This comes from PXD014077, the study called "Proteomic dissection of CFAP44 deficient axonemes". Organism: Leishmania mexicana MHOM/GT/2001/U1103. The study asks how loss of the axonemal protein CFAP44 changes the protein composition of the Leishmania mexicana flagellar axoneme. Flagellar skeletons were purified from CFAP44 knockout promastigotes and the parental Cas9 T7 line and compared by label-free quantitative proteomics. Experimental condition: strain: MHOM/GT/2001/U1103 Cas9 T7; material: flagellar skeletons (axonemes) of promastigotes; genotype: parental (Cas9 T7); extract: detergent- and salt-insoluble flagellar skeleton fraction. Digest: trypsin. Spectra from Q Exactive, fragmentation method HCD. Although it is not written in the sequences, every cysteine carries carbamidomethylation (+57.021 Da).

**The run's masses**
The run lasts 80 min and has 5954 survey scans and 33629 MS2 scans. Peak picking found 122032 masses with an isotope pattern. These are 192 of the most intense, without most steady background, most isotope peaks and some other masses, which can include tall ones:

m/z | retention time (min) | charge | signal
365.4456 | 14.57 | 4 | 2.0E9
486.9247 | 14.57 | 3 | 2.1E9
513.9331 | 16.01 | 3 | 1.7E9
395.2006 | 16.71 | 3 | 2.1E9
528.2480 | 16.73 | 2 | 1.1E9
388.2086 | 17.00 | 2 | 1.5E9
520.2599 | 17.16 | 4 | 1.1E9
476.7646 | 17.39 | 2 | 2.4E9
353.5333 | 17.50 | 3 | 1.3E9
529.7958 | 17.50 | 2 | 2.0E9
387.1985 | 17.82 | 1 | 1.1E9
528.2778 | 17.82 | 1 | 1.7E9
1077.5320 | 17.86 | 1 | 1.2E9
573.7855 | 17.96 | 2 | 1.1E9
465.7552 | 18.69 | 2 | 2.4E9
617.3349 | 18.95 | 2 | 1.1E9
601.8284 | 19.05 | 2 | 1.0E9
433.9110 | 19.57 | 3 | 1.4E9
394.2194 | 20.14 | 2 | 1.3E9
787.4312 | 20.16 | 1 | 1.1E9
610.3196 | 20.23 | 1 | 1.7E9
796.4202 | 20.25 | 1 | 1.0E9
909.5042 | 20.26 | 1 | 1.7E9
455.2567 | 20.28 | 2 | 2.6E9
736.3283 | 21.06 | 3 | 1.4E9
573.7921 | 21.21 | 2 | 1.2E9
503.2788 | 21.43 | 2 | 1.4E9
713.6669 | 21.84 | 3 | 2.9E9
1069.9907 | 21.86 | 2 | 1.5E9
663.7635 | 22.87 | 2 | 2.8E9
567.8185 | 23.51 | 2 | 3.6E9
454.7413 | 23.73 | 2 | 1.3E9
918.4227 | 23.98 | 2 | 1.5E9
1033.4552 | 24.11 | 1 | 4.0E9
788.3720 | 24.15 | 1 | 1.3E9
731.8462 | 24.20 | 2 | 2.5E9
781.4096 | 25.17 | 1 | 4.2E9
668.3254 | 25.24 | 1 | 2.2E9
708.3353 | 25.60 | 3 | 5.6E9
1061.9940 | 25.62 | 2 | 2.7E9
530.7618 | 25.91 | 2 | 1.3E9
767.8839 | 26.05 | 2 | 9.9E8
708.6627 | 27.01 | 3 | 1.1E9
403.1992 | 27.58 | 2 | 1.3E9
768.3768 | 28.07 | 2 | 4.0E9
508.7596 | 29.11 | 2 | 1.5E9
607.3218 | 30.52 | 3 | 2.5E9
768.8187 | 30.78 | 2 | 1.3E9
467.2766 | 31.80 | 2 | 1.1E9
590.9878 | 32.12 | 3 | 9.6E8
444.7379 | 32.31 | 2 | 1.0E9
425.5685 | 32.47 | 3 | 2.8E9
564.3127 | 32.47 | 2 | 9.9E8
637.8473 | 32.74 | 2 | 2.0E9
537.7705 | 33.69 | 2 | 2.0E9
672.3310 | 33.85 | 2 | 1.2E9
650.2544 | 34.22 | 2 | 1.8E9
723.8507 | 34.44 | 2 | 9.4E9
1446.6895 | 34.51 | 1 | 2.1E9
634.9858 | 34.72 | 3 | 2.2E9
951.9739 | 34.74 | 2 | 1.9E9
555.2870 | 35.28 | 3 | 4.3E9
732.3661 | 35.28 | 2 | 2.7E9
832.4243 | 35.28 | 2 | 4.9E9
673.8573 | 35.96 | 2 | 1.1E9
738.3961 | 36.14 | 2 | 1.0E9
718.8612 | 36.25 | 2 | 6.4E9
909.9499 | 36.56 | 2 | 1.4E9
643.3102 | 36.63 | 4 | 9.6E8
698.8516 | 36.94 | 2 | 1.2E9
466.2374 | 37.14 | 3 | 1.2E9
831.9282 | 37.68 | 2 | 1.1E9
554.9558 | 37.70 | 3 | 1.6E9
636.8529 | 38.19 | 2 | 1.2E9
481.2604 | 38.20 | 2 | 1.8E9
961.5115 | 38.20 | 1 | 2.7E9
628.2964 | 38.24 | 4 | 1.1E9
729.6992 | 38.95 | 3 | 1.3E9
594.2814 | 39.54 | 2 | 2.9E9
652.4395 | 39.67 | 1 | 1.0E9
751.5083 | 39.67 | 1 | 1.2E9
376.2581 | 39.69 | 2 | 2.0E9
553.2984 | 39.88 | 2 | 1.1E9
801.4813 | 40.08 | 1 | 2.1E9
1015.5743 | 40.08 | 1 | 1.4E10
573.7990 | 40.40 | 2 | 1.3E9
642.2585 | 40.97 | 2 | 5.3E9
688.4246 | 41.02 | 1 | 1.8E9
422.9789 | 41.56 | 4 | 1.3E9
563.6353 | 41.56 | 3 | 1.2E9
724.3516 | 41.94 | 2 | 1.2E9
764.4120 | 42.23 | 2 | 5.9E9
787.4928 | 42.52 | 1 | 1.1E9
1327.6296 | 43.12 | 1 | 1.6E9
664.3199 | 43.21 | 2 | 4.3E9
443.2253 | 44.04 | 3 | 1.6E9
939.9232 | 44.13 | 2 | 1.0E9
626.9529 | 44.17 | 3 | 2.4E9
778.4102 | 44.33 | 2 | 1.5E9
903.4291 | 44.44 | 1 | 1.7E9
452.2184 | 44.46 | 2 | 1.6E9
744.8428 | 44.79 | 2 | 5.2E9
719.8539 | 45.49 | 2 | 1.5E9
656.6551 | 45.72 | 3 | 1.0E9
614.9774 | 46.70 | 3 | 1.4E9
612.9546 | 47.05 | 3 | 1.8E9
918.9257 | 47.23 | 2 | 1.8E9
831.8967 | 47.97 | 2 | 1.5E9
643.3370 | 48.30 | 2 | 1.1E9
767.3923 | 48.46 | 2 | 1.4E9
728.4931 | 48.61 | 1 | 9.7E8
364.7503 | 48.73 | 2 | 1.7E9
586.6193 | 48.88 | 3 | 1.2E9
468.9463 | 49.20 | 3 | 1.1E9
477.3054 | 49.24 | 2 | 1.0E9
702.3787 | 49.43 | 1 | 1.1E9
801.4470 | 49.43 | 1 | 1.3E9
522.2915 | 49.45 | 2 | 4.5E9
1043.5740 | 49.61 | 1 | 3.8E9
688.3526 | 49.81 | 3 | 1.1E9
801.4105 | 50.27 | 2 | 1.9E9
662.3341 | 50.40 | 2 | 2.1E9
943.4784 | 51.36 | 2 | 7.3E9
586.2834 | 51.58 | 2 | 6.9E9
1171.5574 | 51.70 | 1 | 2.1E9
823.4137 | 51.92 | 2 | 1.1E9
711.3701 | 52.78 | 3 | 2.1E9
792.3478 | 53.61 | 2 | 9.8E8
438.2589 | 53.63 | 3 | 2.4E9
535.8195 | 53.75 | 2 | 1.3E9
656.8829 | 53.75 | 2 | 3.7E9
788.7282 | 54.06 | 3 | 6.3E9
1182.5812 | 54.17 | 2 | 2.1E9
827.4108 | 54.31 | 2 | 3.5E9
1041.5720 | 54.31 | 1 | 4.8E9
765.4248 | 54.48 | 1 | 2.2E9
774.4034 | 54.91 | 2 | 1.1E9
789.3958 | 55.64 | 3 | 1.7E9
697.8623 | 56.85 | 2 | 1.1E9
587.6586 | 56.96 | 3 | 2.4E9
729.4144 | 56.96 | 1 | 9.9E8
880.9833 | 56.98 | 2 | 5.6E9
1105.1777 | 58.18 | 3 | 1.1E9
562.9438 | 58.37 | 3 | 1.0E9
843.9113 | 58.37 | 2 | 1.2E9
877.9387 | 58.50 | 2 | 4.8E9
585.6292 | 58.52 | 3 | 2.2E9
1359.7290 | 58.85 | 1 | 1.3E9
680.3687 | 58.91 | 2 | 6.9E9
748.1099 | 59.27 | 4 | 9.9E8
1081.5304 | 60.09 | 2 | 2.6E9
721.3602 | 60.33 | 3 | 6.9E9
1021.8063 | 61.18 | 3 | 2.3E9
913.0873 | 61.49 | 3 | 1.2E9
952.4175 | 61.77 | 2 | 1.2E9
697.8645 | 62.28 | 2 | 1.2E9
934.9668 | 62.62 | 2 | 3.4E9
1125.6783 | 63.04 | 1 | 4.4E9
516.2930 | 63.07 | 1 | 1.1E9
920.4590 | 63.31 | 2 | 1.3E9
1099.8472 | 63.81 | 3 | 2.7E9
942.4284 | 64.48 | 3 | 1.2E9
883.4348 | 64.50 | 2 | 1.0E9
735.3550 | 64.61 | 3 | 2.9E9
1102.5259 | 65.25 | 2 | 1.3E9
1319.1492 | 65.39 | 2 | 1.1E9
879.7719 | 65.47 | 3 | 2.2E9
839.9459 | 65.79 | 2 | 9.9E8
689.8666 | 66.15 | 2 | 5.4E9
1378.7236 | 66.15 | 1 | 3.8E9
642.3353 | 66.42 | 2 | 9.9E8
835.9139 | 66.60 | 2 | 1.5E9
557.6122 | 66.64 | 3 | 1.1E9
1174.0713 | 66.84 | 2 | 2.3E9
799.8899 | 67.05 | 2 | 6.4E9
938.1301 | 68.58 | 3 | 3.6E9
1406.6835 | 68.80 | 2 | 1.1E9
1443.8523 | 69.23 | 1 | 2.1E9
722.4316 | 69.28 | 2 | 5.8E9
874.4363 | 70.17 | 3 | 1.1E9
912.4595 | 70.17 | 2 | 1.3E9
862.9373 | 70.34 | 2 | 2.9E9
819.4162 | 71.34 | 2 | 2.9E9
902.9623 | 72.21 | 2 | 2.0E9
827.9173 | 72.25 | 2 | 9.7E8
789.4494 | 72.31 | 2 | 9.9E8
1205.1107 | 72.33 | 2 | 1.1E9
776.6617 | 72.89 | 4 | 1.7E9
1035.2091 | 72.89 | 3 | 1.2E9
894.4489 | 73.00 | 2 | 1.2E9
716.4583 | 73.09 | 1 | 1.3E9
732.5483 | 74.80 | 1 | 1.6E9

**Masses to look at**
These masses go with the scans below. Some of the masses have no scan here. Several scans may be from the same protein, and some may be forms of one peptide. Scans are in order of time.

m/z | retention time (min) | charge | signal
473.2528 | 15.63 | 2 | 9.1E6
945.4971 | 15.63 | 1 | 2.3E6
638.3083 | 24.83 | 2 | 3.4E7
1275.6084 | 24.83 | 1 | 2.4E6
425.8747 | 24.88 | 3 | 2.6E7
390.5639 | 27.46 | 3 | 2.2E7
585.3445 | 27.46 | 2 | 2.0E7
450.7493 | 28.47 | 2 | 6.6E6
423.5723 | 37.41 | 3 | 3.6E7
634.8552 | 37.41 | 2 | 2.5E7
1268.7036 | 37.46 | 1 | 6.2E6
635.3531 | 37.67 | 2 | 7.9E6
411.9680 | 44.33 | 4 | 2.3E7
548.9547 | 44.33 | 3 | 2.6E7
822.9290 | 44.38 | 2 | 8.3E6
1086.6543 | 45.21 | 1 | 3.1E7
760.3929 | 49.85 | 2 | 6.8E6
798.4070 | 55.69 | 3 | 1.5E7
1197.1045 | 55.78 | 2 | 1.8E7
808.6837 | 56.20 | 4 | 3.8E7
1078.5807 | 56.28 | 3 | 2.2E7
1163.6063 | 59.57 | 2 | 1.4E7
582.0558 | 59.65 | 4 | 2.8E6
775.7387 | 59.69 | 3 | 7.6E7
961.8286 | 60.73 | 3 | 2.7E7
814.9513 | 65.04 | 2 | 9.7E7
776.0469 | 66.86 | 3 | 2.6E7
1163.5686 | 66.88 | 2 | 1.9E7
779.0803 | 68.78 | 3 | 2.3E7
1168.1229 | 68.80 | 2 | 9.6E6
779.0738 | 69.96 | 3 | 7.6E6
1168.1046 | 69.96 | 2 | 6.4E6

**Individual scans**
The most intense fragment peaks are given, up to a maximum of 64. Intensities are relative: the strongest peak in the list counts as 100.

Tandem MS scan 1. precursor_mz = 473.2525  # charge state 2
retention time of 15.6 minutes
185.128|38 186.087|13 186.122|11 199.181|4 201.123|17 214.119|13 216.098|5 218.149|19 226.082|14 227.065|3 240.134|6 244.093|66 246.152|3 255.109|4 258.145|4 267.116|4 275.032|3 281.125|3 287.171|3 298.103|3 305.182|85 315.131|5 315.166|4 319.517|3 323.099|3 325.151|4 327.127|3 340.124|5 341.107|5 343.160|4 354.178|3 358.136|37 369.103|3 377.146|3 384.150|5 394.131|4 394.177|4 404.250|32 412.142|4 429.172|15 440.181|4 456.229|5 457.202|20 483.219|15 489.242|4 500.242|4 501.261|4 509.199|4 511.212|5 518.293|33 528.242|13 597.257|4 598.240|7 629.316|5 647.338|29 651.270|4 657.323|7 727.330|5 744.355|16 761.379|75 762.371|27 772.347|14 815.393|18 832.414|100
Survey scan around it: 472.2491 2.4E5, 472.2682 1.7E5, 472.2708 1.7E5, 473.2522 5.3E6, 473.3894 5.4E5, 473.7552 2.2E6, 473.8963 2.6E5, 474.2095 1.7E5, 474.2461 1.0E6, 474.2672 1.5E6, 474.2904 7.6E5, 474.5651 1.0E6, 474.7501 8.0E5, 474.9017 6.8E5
Putative peptide: IANENVSAK
Chance of being right: 0.99
Source protein: Uncharacterized protein (LMXM_36_3120, E9AT90)
Assignments: 185.13 is b2, 186.09 is int AN, 186.12 is int NV-28, 201.12 is y2-17, 214.12 is int NV, 216.10 is int NE-28, 218.15 is y2, 226.08 is int NE-18, 240.13 is int VSA-18, 244.09 is int NE, 258.15 is int VSA, 287.17 is y3-18, 305.18 is y3, 315.13 is int ANE, 315.17 is y6-18^2+, 325.15 is int ENV-18, 340.12 is int NEN-18, 343.16 is int ENV, 358.14 is int NEN, 404.25 is y4, 429.17 is int ANEN, 457.20 is int NENV, 501.26 is y5-17, 518.29 is y5, 647.34 is y6, 744.36 is y7-17, 761.38 is y7, 815.39 is y8-17, 832.41 is y8

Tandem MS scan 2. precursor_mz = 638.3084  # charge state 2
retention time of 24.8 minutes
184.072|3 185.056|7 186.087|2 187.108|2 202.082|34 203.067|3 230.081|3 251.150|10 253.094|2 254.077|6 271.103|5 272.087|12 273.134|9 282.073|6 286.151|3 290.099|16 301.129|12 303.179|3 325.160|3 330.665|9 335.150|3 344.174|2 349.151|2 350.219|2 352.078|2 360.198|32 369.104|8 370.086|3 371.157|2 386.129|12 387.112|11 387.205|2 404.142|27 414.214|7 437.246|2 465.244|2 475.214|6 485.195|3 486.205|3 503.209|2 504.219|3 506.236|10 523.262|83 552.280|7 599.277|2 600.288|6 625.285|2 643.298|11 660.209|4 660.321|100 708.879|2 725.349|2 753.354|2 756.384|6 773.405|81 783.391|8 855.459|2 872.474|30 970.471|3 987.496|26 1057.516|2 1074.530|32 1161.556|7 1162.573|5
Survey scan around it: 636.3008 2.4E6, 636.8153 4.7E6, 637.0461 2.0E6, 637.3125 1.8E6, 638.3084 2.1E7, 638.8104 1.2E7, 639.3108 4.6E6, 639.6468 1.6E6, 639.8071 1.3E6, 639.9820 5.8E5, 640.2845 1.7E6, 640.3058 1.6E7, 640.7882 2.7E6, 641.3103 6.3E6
Putative peptide: NSSDVLHYGQR
Chance of being right: 0.99
Source protein: Uncharacterized protein (LMXM_36_3120, E9AT90)
Assignments: 184.07 is b2-18, 185.06 is b2-17, 186.09 is int GQ, 202.08 is b2, 203.07 is int SD, 251.15 is int LH, 271.10 is b3-18, 272.09 is b3-17, 273.13 is int HY-28, 286.15 is y2-17, 290.10 is int SSD, 301.13 is int HY, 303.18 is y2, 330.67 is y5^2+, 349.15 is int YGQ, 350.22 is int VLH, 360.20 is y3, 386.13 is b4-18, 387.11 is b4-17, 387.21 is y6^2+, 404.14 is b4, 414.21 is int LHY, 465.24 is int DVLH, 475.21 is a5, 485.20 is b5-18, 503.21 is b5, 506.24 is y4-17, 523.26 is y4, 643.30 is y5-17, 660.32 is y5, 753.35 is b7, 756.38 is y6-17, 773.41 is y6, 872.47 is y7, 970.47 is y8-17, 987.50 is y8, 1074.53 is y9, 1161.56 is y10

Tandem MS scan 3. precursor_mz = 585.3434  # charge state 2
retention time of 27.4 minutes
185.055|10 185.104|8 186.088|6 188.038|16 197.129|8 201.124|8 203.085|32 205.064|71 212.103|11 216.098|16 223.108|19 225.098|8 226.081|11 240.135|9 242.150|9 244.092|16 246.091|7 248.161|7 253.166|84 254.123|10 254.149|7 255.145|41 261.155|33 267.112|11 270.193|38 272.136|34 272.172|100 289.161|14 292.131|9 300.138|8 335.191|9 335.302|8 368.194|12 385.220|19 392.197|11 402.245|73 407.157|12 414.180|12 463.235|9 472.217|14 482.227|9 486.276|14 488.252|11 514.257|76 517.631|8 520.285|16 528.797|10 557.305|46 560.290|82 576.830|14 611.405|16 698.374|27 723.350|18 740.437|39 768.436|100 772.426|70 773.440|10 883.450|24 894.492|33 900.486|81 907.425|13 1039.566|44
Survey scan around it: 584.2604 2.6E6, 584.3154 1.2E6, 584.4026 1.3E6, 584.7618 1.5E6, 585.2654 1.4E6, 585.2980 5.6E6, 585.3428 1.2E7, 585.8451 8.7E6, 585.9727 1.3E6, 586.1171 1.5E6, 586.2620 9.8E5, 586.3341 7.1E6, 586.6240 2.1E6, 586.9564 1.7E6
Putative peptide: IRQGALEIGGR
Chance of being right: 0.99
Source protein: Uncharacterized protein (LMXM_36_3120, E9AT90)
Assignments: 186.09 is int QG, 242.15 is int GAL, 253.17 is b2-17, 255.15 is b5-17^2+, 270.19 is b2, 272.14 is y3-17, 289.16 is y3, 385.22 is y4-17, 402.25 is y4, 514.26 is y5-17, 520.29 is y10-17^2+, 528.80 is y10^2+, 576.83 is p-17^2+, 698.37 is y7-17, 740.44 is a7, 768.44 is b7, 772.43 is y8, 900.49 is y9, 1039.57 is y10-17

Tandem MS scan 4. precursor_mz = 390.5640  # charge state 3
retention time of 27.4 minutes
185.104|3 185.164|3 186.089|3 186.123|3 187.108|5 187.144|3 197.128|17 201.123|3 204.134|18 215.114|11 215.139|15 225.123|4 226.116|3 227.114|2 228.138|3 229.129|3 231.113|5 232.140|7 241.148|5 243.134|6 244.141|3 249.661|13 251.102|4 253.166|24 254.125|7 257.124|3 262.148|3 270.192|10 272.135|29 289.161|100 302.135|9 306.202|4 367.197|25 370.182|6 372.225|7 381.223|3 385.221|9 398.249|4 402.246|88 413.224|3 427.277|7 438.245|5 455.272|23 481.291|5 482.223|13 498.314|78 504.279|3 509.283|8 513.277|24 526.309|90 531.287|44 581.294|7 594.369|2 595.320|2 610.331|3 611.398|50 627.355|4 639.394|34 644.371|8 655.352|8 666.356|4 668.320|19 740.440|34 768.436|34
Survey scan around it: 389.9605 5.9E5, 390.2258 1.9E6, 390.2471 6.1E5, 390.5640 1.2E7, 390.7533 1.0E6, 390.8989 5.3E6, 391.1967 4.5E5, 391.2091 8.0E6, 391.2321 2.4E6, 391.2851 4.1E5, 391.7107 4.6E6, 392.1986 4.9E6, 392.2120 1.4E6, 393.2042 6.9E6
The same neutral mass as scan 3, at another charge and at about the same time. The peaks in common include that scan's b2, b7, y3 and y4.
Putative peptide: IRQGALEIGGR
Chance of being right: 0.99
Source protein: Uncharacterized protein (LMXM_36_3120, E9AT90)
Assignments: 186.09 is int QG, 215.11 is y2-17, 215.14 is int LE-28, 225.12 is int LE-18, 228.14 is b4^2+, 232.14 is y2, 243.13 is int LE, 253.17 is b2-17, 257.12 is int QGA, 270.19 is b2, 272.14 is y3-17, 289.16 is y3, 381.22 is b3-17, 385.22 is y4-17, 398.25 is b3, 402.25 is y4, 413.22 is int RQGA, 427.28 is a4, 438.25 is b4-17, 455.27 is b4, 498.31 is a5, 509.28 is b5-17, 513.28 is y5-18, 526.31 is b5, 531.29 is y5, 611.40 is a6, 639.39 is b6, 644.37 is y6, 740.44 is a7, 768.44 is b7

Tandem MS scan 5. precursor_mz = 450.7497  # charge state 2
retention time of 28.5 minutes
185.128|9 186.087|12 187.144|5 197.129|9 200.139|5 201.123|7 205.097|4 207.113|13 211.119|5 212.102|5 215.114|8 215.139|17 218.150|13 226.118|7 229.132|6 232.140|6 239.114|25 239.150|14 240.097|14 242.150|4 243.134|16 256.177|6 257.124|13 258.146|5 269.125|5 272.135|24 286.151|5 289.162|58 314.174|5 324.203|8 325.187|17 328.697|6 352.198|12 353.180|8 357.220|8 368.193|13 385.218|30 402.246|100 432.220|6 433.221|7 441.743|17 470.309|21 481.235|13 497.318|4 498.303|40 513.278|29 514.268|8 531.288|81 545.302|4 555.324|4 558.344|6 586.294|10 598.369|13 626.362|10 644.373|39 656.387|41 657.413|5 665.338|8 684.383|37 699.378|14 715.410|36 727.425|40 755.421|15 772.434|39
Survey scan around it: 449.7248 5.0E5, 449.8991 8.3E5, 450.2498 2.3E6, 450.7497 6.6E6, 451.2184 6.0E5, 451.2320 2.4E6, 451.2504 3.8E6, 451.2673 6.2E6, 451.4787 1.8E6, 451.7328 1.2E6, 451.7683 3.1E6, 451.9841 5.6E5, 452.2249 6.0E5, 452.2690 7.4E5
Against scan 4, this peptide measures about 269.19 Da lighter. The peaks in common include scan 4's y2, y3, y4, y5 and y6. Moved by the same mass: scan 4's b4 to 186.09 (b2 here), b5 to 257.12 (b3 here).
Putative peptide: QGALEIGGR
Chance of being right: 0.99
Source protein: Uncharacterized protein (LMXM_36_3120, E9AT90)
Assignments: 185.13 is int AL, 186.09 is b2, 215.11 is y2-17, 215.14 is int LE-28, 229.13 is a3, 232.14 is y2, 239.11 is b3-18, 240.10 is b3-17, 242.15 is int GAL, 243.13 is int LE, 257.12 is b3, 272.14 is y3-17, 289.16 is y3, 314.17 is y6-17^2+, 352.20 is b4-18, 353.18 is b4-17, 385.22 is y4-17, 402.25 is y4, 441.74 is p-18^2+, 513.28 is y5-18, 531.29 is y5, 626.36 is y6-18, 644.37 is y6, 715.41 is y7, 772.43 is y8

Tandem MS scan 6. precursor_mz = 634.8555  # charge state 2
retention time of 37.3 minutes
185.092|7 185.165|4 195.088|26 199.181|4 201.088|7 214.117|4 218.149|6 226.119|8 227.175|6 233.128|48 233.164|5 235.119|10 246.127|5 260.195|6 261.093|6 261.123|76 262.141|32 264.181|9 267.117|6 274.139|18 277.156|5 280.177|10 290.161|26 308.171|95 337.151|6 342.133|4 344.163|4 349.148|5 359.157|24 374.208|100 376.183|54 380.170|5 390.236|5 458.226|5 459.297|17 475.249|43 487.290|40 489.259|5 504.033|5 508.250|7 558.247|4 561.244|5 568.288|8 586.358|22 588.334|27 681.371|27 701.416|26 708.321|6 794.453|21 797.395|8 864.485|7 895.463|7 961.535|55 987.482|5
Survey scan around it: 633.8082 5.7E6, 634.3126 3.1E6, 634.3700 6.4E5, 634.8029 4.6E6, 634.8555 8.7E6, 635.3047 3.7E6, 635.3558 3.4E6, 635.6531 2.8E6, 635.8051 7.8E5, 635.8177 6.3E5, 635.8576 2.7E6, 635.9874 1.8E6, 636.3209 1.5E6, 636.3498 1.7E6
Putative peptide: IGHPYLLVNDK
Chance of being right: 0.99
Source protein: Uncharacterized protein (LMXM_36_3120, E9AT90)
Assignments: 195.09 is int GH, 199.18 is int LL-28, 214.12 is int VN, 227.18 is int LL, 233.13 is int PY-28, 235.12 is int HP, 261.12 is int PY, 262.14 is y2, 277.16 is int YL, 280.18 is a3, 290.16 is b3-18, 308.17 is b3, 359.16 is y3-17, 374.21 is int PYL, 376.18 is y3, 390.24 is int YLL, 458.23 is y4-17, 475.25 is y4, 487.29 is int PYLL, 568.29 is b5, 586.36 is int PYLLV, 588.33 is y5, 681.37 is b6, 701.42 is y6, 794.45 is b7, 864.49 is y7, 961.54 is y8

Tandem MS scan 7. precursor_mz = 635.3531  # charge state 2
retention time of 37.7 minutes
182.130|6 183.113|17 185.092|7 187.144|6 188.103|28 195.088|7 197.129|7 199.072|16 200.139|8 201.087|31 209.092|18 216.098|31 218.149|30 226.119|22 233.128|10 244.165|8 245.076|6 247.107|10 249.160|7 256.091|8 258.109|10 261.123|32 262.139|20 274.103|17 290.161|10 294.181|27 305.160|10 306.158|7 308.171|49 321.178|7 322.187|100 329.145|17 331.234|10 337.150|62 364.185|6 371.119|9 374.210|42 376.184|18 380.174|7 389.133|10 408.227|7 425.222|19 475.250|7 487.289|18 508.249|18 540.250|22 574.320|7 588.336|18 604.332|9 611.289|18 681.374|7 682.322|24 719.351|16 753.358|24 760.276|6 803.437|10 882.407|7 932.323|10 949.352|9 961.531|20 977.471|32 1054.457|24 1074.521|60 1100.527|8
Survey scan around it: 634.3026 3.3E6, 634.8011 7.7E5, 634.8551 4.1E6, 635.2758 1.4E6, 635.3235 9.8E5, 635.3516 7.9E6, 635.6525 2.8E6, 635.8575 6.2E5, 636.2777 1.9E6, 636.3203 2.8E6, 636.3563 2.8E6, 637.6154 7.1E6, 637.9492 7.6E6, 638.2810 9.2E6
Putative peptide: IGHPYLLVNDK isolated at M+1
Chance of being right: 0.80
Source protein: Uncharacterized protein (LMXM_36_3120, E9AT90), if the peptide is right
Assignments: 262.14 is y2, 290.16 is b3-18, 308.17 is b3, 376.18 is y3, 475.25 is y4, 588.34 is y5, 681.37 is b6, 961.53 is y8

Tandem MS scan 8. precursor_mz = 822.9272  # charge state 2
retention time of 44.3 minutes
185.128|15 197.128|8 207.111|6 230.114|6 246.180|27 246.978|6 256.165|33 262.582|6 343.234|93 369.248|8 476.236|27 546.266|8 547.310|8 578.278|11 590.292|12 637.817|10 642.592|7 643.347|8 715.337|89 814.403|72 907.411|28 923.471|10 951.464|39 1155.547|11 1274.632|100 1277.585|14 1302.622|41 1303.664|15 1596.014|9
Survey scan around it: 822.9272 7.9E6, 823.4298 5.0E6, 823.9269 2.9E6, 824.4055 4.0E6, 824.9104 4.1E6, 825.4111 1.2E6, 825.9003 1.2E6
Putative peptide: AGTVRDDVHFGFPVK
Chance of being right: 0.99
Source protein: Uncharacterized protein (LMXM_36_3120, E9AT90)
Assignments: 197.13 is int PV, 230.11 is b3, 246.18 is y2, 343.23 is y3, 476.24 is b9^2+, 578.28 is b11^2+, 715.34 is b7, 814.40 is b8, 923.47 is a9, 951.46 is b9, 1155.55 is b11, 1274.63 is a12, 1302.62 is b12
Likely also present: LAAILQETTDAESQR (2+), giving 185.13 is b2, 256.17 is b3, 369.25 is b4, 590.29 is y5, 907.41 is y8

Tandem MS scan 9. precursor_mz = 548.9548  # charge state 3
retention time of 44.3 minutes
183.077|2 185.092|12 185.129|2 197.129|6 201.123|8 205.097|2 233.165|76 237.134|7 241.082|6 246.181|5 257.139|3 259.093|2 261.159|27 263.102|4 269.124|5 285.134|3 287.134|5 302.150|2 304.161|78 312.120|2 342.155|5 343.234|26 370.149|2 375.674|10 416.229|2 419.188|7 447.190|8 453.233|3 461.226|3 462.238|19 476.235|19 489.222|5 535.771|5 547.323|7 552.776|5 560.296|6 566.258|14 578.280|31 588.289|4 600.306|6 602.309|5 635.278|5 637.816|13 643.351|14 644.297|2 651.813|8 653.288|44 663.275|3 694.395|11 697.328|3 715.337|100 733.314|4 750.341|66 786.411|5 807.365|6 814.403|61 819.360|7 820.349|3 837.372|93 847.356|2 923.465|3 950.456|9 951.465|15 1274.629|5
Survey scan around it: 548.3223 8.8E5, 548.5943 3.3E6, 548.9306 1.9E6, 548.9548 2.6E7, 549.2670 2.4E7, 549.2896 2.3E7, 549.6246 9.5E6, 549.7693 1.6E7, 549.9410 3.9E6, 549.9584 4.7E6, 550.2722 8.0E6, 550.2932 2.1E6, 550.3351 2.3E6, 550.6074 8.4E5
The same neutral mass as scan 8, at another charge and at about the same time. Recurring here: scan 8's b7, b8, b9, b9^2+, b11^2+, y2 and y3.
Putative peptide: AGTVRDDVHFGFPVK
Chance of being right: 0.99
Source protein: Uncharacterized protein (LMXM_36_3120, E9AT90)
Assignments: 246.18 is y2, 302.15 is int GFP, 342.16 is int HFG, 343.23 is y3, 416.23 is y7^2+, 476.24 is b9^2+, 489.22 is int HFGF, 547.32 is y5, 578.28 is b11^2+, 600.31 is b6, 651.81 is b12^2+, 694.40 is y6, 697.33 is b7-18, 715.34 is b7, 786.41 is a8, 814.40 is b8, 923.47 is a9, 951.47 is b9
Likely also present: FLSPSFDER (2+), giving 261.16 is b2, 304.16 is y2, 419.19 is y3, 566.26 is y4, 653.29 is y5, 750.34 is y6, 837.37 is y7, 950.46 is y8

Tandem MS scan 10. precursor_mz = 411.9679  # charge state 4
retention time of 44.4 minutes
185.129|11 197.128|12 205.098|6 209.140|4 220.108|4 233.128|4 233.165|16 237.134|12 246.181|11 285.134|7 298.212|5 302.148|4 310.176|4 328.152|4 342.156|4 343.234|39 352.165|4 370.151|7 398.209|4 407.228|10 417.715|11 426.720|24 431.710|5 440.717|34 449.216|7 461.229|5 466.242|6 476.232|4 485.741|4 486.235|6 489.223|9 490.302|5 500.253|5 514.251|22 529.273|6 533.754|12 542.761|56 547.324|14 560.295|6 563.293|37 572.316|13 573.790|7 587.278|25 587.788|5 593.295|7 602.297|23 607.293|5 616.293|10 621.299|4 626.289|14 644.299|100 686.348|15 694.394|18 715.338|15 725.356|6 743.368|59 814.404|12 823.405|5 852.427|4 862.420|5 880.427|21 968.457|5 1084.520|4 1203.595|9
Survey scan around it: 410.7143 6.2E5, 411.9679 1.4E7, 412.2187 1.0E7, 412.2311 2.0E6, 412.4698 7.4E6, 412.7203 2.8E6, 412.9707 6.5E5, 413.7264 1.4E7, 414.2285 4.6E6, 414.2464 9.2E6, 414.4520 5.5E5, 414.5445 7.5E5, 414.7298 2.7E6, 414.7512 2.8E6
The same neutral mass as scan 9, in a different charge state and at about the same time. Shared peaks include scan 9's b7, b8, b9^2+, y2, y3, y5 and y6.
Putative peptide: AGTVRDDVHFGFPVK
Chance of being right: 0.90
Source protein: Uncharacterized protein (LMXM_36_3120, E9AT90)
Assignments: 246.18 is y2, 343.23 is y3, 476.23 is b9^2+, 490.30 is y4, 500.25 is b14^3+, 547.32 is y5, 694.39 is y6, 715.34 is b7, 814.40 is b8

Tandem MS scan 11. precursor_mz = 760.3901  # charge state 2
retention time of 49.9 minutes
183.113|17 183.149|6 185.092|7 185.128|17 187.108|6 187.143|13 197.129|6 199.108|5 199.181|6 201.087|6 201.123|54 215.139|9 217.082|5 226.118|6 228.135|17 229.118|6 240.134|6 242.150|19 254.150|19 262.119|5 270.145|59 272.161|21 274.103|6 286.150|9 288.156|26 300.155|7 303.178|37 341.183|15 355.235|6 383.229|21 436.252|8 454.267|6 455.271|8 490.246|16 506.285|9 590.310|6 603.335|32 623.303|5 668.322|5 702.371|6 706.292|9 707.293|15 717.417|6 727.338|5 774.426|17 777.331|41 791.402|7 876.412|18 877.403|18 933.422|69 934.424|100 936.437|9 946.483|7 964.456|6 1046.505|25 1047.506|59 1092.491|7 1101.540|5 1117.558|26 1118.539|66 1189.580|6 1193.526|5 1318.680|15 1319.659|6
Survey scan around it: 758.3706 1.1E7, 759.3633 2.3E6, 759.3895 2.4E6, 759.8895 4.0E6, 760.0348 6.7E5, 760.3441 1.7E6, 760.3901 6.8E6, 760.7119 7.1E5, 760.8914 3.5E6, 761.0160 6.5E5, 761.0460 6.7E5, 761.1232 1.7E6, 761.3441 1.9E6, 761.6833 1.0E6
Putative peptide: SLSIALGVACNEQR isolated at M+2
Chance of being right: 0.99
Source protein: Uncharacterized protein (LMXM_36_3120, E9AT90)
Assignments: 183.11 is b2-18, 201.12 is b2, 228.14 is int GVA, 242.15 is int ALG, 254.15 is int SIA-18, 270.15 is b3-18, 272.16 is int SIA, 286.15 is y2-17, 288.16 is b3, 303.18 is y2, 355.24 is int IALG, 383.23 is b4-18, 454.27 is b5-18, 706.29 is y5, 707.29 is y5 isotope, 777.33 is y6, 933.42 is y8, 934.42 is y8 isotope, 1046.51 is y9, 1047.51 is y9 isotope

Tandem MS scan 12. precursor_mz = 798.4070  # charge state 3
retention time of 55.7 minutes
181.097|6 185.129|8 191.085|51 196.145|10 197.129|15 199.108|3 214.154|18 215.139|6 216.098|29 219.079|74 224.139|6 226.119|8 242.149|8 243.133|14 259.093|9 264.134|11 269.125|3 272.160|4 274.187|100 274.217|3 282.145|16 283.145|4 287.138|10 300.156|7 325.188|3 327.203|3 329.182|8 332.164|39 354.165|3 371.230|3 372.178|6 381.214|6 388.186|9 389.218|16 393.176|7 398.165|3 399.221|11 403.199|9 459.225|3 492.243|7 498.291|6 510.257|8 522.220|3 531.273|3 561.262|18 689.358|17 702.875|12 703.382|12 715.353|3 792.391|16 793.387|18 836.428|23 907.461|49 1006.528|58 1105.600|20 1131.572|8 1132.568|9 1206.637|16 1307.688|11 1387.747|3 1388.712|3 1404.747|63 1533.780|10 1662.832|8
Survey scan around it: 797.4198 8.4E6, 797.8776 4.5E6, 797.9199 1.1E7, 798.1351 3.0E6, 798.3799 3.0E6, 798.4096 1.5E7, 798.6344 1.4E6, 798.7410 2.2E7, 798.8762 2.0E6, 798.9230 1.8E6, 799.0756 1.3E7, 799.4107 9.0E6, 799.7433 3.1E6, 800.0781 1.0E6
Putative peptide: SMLASQLEEPTTVVAFKGDDVR
Chance of being right: 0.99
Source protein: Uncharacterized protein (LMXM_36_3120, E9AT90)
Assignments: 181.10 is int PT-18, 185.13 is int LA, 191.09 is a2, 199.11 is int PT, 214.15 is int QL-28, 215.14 is int LE-28, 216.10 is int SQ, 219.08 is b2, 242.15 is int QL, 243.13 is int LE, 259.09 is int EE, 272.16 is int LAS, 274.19 is y2, 282.15 is int PTT-18, 300.16 is int PTT, 329.18 is int SQL, 332.16 is b3, 354.17 is int LEE-18, 371.23 is int TVVA, 372.18 is int LEE, 389.22 is y3, 399.22 is int PTTV, 403.20 is b4, 498.29 is int PTTVV, 561.26 is y5, 689.36 is y6, 702.88 is y13^2+, 703.38 is y13^2+ isotope, 836.43 is y7, 907.46 is y8, 1006.53 is y9, 1105.60 is y10, 1206.64 is y11, 1307.69 is y12, 1404.75 is y13, 1533.78 is y14, 1662.83 is y15

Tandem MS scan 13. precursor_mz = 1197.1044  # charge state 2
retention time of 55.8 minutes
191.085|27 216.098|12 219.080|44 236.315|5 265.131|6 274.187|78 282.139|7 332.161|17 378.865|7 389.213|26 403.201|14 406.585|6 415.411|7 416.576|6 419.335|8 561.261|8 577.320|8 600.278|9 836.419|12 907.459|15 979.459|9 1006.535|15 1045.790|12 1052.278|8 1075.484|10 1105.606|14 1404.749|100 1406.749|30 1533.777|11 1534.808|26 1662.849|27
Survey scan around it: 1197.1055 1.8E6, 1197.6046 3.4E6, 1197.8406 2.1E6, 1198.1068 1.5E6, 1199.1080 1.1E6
Same neutral mass as scan 12, in a different charge state and at about the same time. Shared peaks include that scan's y5, y7, y8, y9, y10, y13, y14 and y15.
Putative peptide: SMLASQLEEPTTVVAFKGDDVR
Chance of being right: 0.99
Source protein: Uncharacterized protein (LMXM_36_3120, E9AT90)
Assignments: 191.09 is a2, 216.10 is int SQ, 219.08 is b2, 274.19 is y2, 332.16 is b3, 389.21 is y3, 403.20 is b4, 561.26 is y5, 600.28 is b6-18, 836.42 is y7, 907.46 is y8, 1006.54 is y9, 1105.61 is y10, 1404.75 is y13, 1533.78 is y14, 1662.85 is y15

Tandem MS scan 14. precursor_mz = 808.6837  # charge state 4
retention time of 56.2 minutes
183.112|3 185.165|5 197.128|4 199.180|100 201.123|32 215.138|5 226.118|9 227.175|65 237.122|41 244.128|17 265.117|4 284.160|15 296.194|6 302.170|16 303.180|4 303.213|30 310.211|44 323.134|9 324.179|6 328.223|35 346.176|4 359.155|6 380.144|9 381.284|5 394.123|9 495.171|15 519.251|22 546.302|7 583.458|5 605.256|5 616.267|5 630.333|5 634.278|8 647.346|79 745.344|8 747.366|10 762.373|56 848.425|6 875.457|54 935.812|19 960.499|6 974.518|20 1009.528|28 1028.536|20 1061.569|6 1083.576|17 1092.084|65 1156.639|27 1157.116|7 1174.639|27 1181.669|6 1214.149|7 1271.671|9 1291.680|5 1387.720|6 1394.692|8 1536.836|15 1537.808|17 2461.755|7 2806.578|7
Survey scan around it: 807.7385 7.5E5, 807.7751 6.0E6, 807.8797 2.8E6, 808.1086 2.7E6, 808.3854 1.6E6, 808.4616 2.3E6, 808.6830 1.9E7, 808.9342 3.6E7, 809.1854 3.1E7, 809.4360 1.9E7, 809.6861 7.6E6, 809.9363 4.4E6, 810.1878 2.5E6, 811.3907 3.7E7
Putative peptide: LLTVTYDDKPTETVRLPDSLVLDTQDRK
Chance of being right: 0.90
Source protein: Uncharacterized protein (LMXM_36_3120, E9AT90)
Assignments: 183.11 is int TV-18, 197.13 is int LT-18, 199.18 is a2, 201.12 is int TV, 215.14 is int LT, 227.18 is b2, 237.12 is int TY-28, 244.13 is int DK, 265.12 is int TY, 284.16 is int TVT-18, 302.17 is int TVT, 303.21 is y2, 310.21 is b3-18, 324.18 is y5^2+, 328.22 is b3, 359.16 is int DDK, 380.14 is int TYD, 394.12 is int YDD, 495.17 is int TYDD, 546.30 is y4, 647.35 is y5, 745.34 is y6-17, 762.37 is y6, 875.46 is y7, 935.81 is y24^3+, 974.52 is y8, 1083.58 is y19-17^2+, 1092.08 is y19^2+, 1156.64 is y10-18, 1174.64 is y10, 1394.69 is y24-17^2+

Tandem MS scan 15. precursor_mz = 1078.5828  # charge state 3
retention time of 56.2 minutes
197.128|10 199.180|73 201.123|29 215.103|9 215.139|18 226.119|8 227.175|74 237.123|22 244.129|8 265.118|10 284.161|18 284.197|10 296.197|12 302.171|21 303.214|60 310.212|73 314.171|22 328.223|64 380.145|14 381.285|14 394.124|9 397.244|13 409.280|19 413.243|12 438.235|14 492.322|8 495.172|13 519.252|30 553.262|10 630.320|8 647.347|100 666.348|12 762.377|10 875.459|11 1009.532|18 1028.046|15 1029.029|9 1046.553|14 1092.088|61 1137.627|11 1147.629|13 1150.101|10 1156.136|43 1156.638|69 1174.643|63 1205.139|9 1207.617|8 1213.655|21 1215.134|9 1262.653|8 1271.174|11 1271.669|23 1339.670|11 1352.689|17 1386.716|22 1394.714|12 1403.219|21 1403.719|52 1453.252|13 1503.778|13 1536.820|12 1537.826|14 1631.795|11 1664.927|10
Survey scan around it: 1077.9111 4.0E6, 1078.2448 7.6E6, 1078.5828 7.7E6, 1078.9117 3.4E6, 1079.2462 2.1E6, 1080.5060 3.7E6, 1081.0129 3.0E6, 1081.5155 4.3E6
Putative peptide: LLTVTYDDKPTETVRLPDSLVLDTQDRK isolated at M+2
Chance of being right: 0.99
Source protein: Uncharacterized protein (LMXM_36_3120, E9AT90)
Assignments: 197.13 is int LT-18, 199.18 is a2, 201.12 is int TV, 215.14 is int LT, 227.18 is b2, 237.12 is int TY-28, 244.13 is int DK, 265.12 is int TY, 284.16 is int TVT-18, 302.17 is int TVT, 303.21 is y2, 310.21 is b3-18, 328.22 is b3, 380.15 is int TYD, 394.12 is int YDD, 409.28 is b4-18, 438.24 is y7^2+, 495.17 is int TYDD, 630.32 is y5-17, 647.35 is y5, 762.38 is y6, 875.46 is y7, 1092.09 is y19^2+, 1147.63 is y20-17^2+, 1156.14 is y20^2+, 1156.64 is y10-18, 1174.64 is y10, 1205.14 is y21-17^2+, 1213.66 is y21^2+, 1262.65 is y22-17^2+, 1271.17 is y22^2+, 1271.67 is y11-18, 1352.69 is y23^2+, 1386.72 is y12, 1394.71 is y24-17^2+, 1403.22 is y24^2+, 1403.72 is y24^2+ isotope

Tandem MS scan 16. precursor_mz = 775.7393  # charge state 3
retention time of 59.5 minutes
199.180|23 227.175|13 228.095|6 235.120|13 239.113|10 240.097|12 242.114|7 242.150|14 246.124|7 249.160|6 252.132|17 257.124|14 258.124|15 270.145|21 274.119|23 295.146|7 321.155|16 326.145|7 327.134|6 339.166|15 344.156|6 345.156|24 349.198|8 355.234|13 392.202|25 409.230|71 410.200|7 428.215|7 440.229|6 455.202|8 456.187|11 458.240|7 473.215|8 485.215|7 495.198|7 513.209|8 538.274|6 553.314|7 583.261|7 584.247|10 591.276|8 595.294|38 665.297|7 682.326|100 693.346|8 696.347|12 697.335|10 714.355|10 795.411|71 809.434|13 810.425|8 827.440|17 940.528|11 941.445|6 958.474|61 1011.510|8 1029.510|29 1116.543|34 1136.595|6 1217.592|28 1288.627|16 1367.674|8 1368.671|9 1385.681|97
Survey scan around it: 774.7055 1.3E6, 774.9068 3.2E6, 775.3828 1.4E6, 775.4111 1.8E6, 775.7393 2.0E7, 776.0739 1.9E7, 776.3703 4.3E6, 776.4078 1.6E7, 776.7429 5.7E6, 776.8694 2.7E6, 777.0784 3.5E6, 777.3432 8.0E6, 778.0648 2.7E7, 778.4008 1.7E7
Putative peptide: LLQQSWAIPATSAYLSGEPHR
Chance of being right: 0.99
Source protein: Uncharacterized protein (LMXM_36_3120, E9AT90)
Assignments: 199.18 is a2, 227.18 is b2, 235.12 is int PH, 242.15 is int LQ, 246.12 is int SW-28, 252.13 is int PAT-18, 257.12 is int QQ, 258.12 is int WA, 270.15 is int PAT, 274.12 is int SW, 326.15 is int QQS-18, 344.16 is int QQS, 345.16 is int SWA, 355.23 is b3, 392.20 is y3-17, 409.23 is y3, 428.22 is int PATSA, 458.24 is int SWAI, 473.22 is int QSWA, 538.27 is y4, 591.28 is int PATSAY, 595.29 is y5, 665.30 is y6-17, 682.33 is y6, 693.35 is y13^2+, 795.41 is y7, 809.43 is b7-18, 827.44 is b7, 940.53 is b8, 941.45 is y8-17, 958.47 is y8, 1011.51 is y9-18, 1029.51 is y9, 1116.54 is y10, 1217.59 is y11, 1288.63 is y12, 1367.67 is y13-18, 1368.67 is y13-18 isotope, 1385.68 is y13

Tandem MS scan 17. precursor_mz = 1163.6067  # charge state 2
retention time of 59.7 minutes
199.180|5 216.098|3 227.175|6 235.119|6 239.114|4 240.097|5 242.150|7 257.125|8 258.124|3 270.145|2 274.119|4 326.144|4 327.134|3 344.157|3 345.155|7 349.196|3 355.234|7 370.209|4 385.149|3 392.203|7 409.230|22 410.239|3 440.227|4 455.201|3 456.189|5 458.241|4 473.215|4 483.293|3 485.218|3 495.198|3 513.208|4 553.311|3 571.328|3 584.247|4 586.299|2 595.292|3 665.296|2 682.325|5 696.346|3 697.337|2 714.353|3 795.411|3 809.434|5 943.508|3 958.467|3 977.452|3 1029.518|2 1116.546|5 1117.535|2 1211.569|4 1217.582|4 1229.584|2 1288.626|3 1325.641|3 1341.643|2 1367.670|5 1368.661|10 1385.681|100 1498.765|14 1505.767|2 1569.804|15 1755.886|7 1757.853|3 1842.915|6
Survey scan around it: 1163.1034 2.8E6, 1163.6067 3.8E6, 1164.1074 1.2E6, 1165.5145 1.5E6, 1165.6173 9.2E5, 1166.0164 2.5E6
Putative peptide: LLQQSWAIPATSAYLSGEPHR isolated at M+1
Chance of being right: 0.99
Source protein: Uncharacterized protein (LMXM_36_3120, E9AT90)
Assignments: 199.18 is a2, 216.10 is int QS, 227.18 is b2, 235.12 is int PH, 242.15 is int LQ, 257.13 is int QQ, 258.12 is int WA, 270.15 is int PAT, 274.12 is int SW, 326.14 is int QQS-18, 344.16 is int QQS, 345.16 is int SWA, 355.23 is b3, 370.21 is int LQQ, 392.20 is y3-17, 409.23 is y3, 458.24 is int SWAI, 473.22 is int QSWA, 483.29 is b4, 595.29 is y5, 665.30 is y6-17, 682.33 is y6, 795.41 is y7, 809.43 is b7-18, 958.47 is y8, 1029.52 is y9, 1116.55 is y10, 1217.58 is y11, 1288.63 is y12, 1367.67 is y13-18, 1368.66 is y13-17, 1385.68 is y13, 1498.77 is y14, 1569.80 is y15, 1755.89 is y16, 1842.92 is y17

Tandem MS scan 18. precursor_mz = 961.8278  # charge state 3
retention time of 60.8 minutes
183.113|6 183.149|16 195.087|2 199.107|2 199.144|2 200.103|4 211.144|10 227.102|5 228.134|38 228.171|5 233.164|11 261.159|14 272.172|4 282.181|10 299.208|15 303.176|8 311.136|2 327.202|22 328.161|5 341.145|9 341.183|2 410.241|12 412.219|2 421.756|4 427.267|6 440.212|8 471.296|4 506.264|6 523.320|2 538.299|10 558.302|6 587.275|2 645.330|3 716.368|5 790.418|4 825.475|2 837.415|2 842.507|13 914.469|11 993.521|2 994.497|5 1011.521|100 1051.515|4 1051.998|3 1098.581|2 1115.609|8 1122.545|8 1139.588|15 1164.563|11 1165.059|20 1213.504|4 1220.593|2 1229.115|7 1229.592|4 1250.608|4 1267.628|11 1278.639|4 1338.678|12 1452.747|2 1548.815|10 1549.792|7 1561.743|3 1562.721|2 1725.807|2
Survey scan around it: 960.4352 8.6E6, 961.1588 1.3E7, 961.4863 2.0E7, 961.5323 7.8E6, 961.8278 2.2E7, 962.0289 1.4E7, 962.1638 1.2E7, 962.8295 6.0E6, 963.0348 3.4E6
Putative peptide: GAVVVKPEN(+0.98)VFYFSGGDGTDAVLMRPR isolated at M+1
Chance of being right: 0.70
Runners-up: GAVVVKPENVFYFSGGDGTDAVLMRPR isolated at M+2 (confidence 0.20)
Either deamidation, or the instrument picked a heavier isotope.
Source protein: Uncharacterized protein (LMXM_36_3120, E9AT90)
Assignments under the best match: 228.13 is b3, 272.17 is y2, 299.21 is a4, 327.20 is b4, 421.76 is y7^2+, 558.30 is y10^2+, 716.37 is y14^2+, 825.48 is y7-17, 842.51 is y7, 994.50 is y18^2+, 1052.00 is y19^2+, 1098.58 is y10-17, 1115.61 is y10, 1165.06 is y21^2+, 1220.59 is y22-17^2+, 1229.12 is y22^2+, 1278.64 is y23^2+, 1561.74 is y15-17

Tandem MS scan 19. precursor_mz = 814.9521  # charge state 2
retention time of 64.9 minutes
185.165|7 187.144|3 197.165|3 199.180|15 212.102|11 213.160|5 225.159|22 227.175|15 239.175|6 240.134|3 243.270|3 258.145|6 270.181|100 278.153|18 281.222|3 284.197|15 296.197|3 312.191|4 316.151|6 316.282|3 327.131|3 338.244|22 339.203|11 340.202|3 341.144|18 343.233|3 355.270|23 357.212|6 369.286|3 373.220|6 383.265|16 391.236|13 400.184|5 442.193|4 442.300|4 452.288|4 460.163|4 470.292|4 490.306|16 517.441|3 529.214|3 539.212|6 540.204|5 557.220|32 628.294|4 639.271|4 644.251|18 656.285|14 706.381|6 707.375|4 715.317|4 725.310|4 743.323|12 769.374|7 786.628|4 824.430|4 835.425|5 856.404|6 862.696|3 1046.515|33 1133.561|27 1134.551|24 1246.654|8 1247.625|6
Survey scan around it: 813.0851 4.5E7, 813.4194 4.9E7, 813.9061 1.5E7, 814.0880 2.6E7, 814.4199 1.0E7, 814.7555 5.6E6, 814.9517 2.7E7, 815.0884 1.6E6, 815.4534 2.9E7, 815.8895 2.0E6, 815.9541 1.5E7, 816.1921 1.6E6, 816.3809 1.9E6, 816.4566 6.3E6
Putative peptide: LGVLLSPNETDVLMK
Chance of being right: 0.99
Source protein: Uncharacterized protein (LMXM_36_3120, E9AT90)
Assignments: 270.18 is b3, 278.15 is y2, 316.15 is int TDV, 341.14 is int PNE, 355.27 is a4, 383.27 is b4, 391.24 is y3, 442.19 is int PNET, 490.31 is y4, 557.22 is int PNETD, 656.29 is int PNETDV, 706.38 is y6, 835.43 is y7, 1046.52 is y9, 1133.56 is y10

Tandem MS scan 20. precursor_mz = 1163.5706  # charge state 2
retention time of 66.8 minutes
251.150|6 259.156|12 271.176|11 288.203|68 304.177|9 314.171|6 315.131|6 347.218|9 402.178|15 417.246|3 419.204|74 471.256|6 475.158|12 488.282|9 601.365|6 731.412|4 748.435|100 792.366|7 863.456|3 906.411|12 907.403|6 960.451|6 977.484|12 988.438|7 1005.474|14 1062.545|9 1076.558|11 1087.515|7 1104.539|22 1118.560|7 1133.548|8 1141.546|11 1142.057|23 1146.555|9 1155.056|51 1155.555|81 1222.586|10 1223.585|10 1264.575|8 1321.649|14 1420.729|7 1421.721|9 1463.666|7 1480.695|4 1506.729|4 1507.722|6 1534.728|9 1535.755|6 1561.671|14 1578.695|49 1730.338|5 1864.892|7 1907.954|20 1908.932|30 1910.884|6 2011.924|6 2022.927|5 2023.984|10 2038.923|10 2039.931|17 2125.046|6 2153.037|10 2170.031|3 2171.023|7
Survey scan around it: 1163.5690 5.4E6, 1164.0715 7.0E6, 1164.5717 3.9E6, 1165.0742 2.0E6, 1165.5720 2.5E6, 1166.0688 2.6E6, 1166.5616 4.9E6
Putative peptide: RFDTTGNNVVCAQDFLAELR
Chance of being right: 0.99
Source protein: Uncharacterized protein (LMXM_36_3120, E9AT90)
Assignments: 271.18 is y2-17, 288.20 is y2, 304.18 is b2, 314.17 is int LAE, 315.13 is int AQD, 402.18 is b3-17, 417.25 is y3, 419.20 is b3, 471.26 is y4-17, 475.16 is int CAQD, 488.28 is y4, 601.37 is y5, 731.41 is y6-17, 748.44 is y6, 792.37 is b7, 863.46 is y7, 906.41 is b8, 977.48 is a9, 988.44 is b9-17, 1005.47 is b9, 1062.55 is y9, 1087.52 is b10-17, 1104.54 is b10, 1155.06 is p-17^2+, 1155.56 is p-17^2+ isotope, 1222.59 is y10, 1223.59 is y10 isotope, 1264.58 is b11, 1321.65 is y11, 1420.73 is y12, 1421.72 is y12 isotope, 1463.67 is b13, 1561.67 is b14-17, 1578.70 is b14, 2038.92 is b18, 2039.93 is b18 isotope, 2170.03 is y19, 2171.02 is y19 isotope

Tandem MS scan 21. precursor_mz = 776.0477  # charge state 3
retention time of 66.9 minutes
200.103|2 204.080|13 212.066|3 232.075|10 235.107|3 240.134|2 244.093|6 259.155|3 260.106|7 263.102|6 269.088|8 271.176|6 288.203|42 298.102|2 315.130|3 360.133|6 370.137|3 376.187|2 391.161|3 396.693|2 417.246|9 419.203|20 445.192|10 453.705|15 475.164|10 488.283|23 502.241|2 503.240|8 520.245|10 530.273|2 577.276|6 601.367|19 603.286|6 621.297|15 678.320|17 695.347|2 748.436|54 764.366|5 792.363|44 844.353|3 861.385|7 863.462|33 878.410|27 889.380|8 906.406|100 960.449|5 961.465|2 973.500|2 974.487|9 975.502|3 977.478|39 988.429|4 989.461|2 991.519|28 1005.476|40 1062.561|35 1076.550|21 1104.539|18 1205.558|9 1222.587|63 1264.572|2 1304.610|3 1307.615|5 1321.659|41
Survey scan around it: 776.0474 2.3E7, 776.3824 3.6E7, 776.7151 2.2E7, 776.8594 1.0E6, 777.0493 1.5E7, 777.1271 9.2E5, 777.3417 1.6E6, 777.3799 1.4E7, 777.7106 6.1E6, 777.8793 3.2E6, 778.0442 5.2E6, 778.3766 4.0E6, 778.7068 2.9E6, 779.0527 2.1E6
Same neutral mass as scan 20, in a different charge state and at about the same time. Shared peaks include that scan's y3, y4, y5, y6, y7, y9, y10 and y11.
Putative peptide: RFDTTGNNVVCAQDFLAELR
Chance of being right: 0.99
Source protein: Uncharacterized protein (LMXM_36_3120, E9AT90)
Assignments: 200.10 is int AQ, 204.08 is int CA-28, 232.08 is int CA, 235.11 is int FD-28, 244.09 is int QD, 260.11 is int VC, 263.10 is int FD, 271.18 is y2-17, 288.20 is y2, 315.13 is int AQD, 360.13 is int CAQ, 376.19 is int DFL, 391.16 is int QDF, 417.25 is y3, 419.20 is b3, 445.19 is b8-17^2+, 453.71 is b8^2+, 488.28 is y4, 502.24 is b4-18, 503.24 is b9^2+, 520.25 is b4, 601.37 is y5, 603.29 is b5-18, 621.30 is b5, 678.32 is b6, 748.44 is y6, 764.37 is a7, 792.36 is b7, 863.46 is y7, 878.41 is a8, 889.38 is b8-17, 906.41 is b8, 974.49 is y8-17, 977.48 is a9, 991.52 is y8, 1005.48 is b9, 1062.56 is y9, 1076.55 is a10, 1104.54 is b10, 1205.56 is y10-17, 1222.59 is y10, 1264.57 is b11, 1321.66 is y11

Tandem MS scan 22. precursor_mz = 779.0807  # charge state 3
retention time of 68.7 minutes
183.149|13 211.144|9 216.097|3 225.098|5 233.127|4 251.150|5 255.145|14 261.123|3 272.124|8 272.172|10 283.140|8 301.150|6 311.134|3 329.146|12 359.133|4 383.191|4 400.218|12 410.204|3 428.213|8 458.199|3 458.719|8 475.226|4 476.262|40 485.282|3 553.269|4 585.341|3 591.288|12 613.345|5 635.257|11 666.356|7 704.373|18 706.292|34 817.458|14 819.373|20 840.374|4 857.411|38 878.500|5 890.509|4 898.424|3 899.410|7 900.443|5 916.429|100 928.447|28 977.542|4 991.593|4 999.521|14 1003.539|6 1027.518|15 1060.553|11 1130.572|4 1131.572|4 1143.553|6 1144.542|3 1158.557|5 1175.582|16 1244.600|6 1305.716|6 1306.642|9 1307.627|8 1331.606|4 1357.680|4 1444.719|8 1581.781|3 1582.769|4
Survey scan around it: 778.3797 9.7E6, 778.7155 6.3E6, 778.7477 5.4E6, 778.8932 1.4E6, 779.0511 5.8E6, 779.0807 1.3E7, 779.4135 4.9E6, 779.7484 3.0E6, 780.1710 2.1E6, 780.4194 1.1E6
Putative peptide: VGDGVVLLHSLTNLPLACNGER isolated at M+1
Chance of being right: 0.99
Source protein: Uncharacterized protein (LMXM_36_3120, E9AT90)
Assignments: 183.15 is int LP-28, 211.14 is int LP, 216.10 is int TN, 225.10 is int HS, 251.15 is int LH, 272.12 is b3, 301.15 is a4, 311.13 is b4-18, 329.15 is b4, 400.22 is a5, 410.20 is b5-18, 428.21 is b5, 458.20 is y4-17, 458.72 is y8^2+, 475.23 is y4, 635.26 is y5, 706.29 is y6, 819.37 is y7, 890.51 is b9, 898.42 is y8-18, 899.41 is y8-17, 916.43 is y8, 977.54 is b10, 1003.54 is y18^2+, 1143.55 is y10, 1244.60 is y11, 1305.72 is b13, 1357.68 is y12, 1444.72 is y13, 1581.78 is y14

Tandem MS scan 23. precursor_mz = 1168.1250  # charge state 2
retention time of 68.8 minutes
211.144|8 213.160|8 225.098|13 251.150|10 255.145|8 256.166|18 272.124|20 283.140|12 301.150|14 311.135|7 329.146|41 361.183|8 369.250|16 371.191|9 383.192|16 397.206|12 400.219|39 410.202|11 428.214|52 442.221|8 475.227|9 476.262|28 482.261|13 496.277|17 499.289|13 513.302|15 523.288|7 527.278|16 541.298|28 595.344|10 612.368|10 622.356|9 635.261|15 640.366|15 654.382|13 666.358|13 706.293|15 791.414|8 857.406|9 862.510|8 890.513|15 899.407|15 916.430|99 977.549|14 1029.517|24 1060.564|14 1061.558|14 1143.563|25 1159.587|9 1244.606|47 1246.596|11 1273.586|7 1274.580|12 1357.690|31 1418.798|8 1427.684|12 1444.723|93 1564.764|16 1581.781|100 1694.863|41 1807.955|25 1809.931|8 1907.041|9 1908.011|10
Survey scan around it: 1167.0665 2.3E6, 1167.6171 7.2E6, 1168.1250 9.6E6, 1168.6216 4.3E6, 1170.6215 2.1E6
Putative peptide: VGDGVVLLHSLTNLPLACNGER isolated at M+1
Chance of being right: 0.99
Source protein: Uncharacterized protein (LMXM_36_3120, E9AT90)
Assignments: 211.14 is int LP, 213.16 is int VL, 225.10 is int HS, 251.15 is int LH, 256.17 is int GVV, 272.12 is b3, 301.15 is a4, 311.14 is b4-18, 329.15 is b4, 361.18 is y3, 369.25 is int GVVL, 371.19 is int DGVV, 400.22 is a5, 410.20 is b5-18, 428.21 is b5, 475.23 is y4, 499.29 is a6, 527.28 is b6, 612.37 is a7, 622.36 is b7-18, 635.26 is y5, 640.37 is b7, 706.29 is y6, 862.51 is a9, 890.51 is b9, 899.41 is y8-17, 916.43 is y8, 977.55 is b10, 1029.52 is y9, 1143.56 is y10, 1244.61 is y11, 1357.69 is y12, 1418.80 is b14, 1427.68 is y13-17, 1444.72 is y13, 1564.76 is y14-17, 1581.78 is y14, 1694.86 is y15, 1807.96 is y16

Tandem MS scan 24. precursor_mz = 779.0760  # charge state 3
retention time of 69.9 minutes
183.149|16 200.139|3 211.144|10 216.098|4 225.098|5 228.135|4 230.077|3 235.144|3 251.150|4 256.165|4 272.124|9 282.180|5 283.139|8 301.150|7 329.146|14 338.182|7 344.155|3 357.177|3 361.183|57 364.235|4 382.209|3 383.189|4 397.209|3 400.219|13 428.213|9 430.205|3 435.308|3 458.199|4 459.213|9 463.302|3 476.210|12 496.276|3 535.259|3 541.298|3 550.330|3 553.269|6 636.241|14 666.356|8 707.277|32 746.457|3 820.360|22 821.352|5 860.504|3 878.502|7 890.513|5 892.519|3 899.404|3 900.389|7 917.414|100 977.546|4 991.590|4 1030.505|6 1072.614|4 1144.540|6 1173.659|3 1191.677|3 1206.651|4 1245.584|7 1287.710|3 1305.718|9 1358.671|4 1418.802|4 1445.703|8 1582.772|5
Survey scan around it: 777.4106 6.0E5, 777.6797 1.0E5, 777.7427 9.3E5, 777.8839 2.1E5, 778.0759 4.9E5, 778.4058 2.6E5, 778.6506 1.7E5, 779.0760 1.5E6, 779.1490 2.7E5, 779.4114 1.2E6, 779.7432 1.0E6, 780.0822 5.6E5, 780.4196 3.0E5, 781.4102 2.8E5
Putative peptide: VGDGVVLLHSLTNLPLACN(+0.98)GER
Chance of being right: 0.98
Source protein: Uncharacterized protein (LMXM_36_3120, E9AT90)
Assignments: 183.15 is int LP-28, 200.14 is int NL-28, 211.14 is int LP, 216.10 is int TN, 225.10 is int HS, 228.14 is int NL, 230.08 is int GDG, 251.15 is int LH, 256.17 is int GVV, 272.12 is b3, 282.18 is int PLA, 301.15 is a4, 329.15 is b4, 338.18 is int LHS, 344.16 is y3-17, 361.18 is y3, 364.24 is int LLH, 400.22 is a5, 428.21 is b5, 458.20 is y4-18, 459.21 is y8^2+, 463.30 is int VLLH, 476.21 is y4, 636.24 is y5, 707.28 is y6, 820.36 is y7, 890.51 is b9, 899.40 is y8-18, 900.39 is y8-17, 917.41 is y8, 977.55 is b10, 1030.51 is y9, 1072.61 is b11-18, 1144.54 is y10, 1173.66 is b12-18, 1191.68 is b12, 1245.58 is y11, 1287.71 is b13-18, 1305.72 is b13, 1358.67 is y12, 1418.80 is b14, 1445.70 is y13, 1582.77 is y14

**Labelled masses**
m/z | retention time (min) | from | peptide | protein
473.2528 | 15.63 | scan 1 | IANENVSAK | Uncharacterized protein (E9AT90)
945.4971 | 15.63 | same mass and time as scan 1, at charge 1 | IANENVSAK | Uncharacterized protein (E9AT90)
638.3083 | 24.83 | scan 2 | NSSDVLHYGQR | Uncharacterized protein (E9AT90)
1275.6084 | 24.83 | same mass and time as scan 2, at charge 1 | NSSDVLHYGQR | Uncharacterized protein (E9AT90)
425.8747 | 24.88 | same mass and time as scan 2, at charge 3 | NSSDVLHYGQR | Uncharacterized protein (E9AT90)
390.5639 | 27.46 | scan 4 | IRQGALEIGGR | Uncharacterized protein (E9AT90)
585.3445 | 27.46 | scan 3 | IRQGALEIGGR | Uncharacterized protein (E9AT90)
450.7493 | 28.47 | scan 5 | QGALEIGGR | Uncharacterized protein (E9AT90)
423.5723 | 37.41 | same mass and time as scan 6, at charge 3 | IGHPYLLVNDK | Uncharacterized protein (E9AT90)
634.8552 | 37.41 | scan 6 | IGHPYLLVNDK | Uncharacterized protein (E9AT90)
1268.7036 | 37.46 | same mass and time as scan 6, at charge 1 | IGHPYLLVNDK | Uncharacterized protein (E9AT90)
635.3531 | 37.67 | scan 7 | IGHPYLLVNDK isolated at M+1 (uncertain) | Uncharacterized protein (E9AT90), if the peptide is right
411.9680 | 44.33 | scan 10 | AGTVRDDVHFGFPVK | Uncharacterized protein (E9AT90)
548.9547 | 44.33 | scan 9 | AGTVRDDVHFGFPVK | Uncharacterized protein (E9AT90)
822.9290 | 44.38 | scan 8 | AGTVRDDVHFGFPVK | Uncharacterized protein (E9AT90)
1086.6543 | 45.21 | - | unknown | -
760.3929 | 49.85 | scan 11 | SLSIALGVACNEQR isolated at M+2 | Uncharacterized protein (E9AT90)
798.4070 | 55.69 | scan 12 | SMLASQLEEPTTVVAFKGDDVR | Uncharacterized protein (E9AT90)
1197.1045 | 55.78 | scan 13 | SMLASQLEEPTTVVAFKGDDVR | Uncharacterized protein (E9AT90)
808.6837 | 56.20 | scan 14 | LLTVTYDDKPTETVRLPDSLVLDTQDRK | Uncharacterized protein (E9AT90)
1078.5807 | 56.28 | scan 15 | LLTVTYDDKPTETVRLPDSLVLDTQDRK isolated at M+2 | Uncharacterized protein (E9AT90)
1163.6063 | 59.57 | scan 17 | LLQQSWAIPATSAYLSGEPHR isolated at M+1 | Uncharacterized protein (E9AT90)
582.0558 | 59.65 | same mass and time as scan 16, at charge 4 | LLQQSWAIPATSAYLSGEPHR | Uncharacterized protein (E9AT90)
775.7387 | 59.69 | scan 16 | LLQQSWAIPATSAYLSGEPHR | Uncharacterized protein (E9AT90)
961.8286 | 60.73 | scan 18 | GAVVVKPEN(+0.98)VFYFSGGDGTDAVLMRPR isolated at M+1 (uncertain) | Uncharacterized protein (E9AT90)
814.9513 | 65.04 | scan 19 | LGVLLSPNETDVLMK | Uncharacterized protein (E9AT90)
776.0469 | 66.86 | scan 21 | RFDTTGNNVVCAQDFLAELR | Uncharacterized protein (E9AT90)
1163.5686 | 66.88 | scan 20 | RFDTTGNNVVCAQDFLAELR | Uncharacterized protein (E9AT90)
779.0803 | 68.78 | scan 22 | VGDGVVLLHSLTNLPLACNGER isolated at M+1 | Uncharacterized protein (E9AT90)
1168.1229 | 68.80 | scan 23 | VGDGVVLLHSLTNLPLACNGER isolated at M+1 | Uncharacterized protein (E9AT90)
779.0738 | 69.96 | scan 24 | VGDGVVLLHSLTNLPLACN(+0.98)GER | Uncharacterized protein (E9AT90)
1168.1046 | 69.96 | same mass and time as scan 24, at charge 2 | VGDGVVLLHSLTNLPLACN(+0.98)GER | Uncharacterized protein (E9AT90)

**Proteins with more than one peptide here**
- Scans 1, 2, 3, 4, 5, 6, 8, 9, 10, 11, 12, 13, 14, 15, 16, 17, 18, 19, 20, 21, 22, 23 and 24: 14 peptides of Uncharacterized protein (LMXM_36_3120, E9AT90). These scans cover residues 54-86, 140-150, 153-161, 199-235, 260-286, 314-324, 329-342, 359-393 and 492-540 of its 563 residues. Scan 7 may belong here too.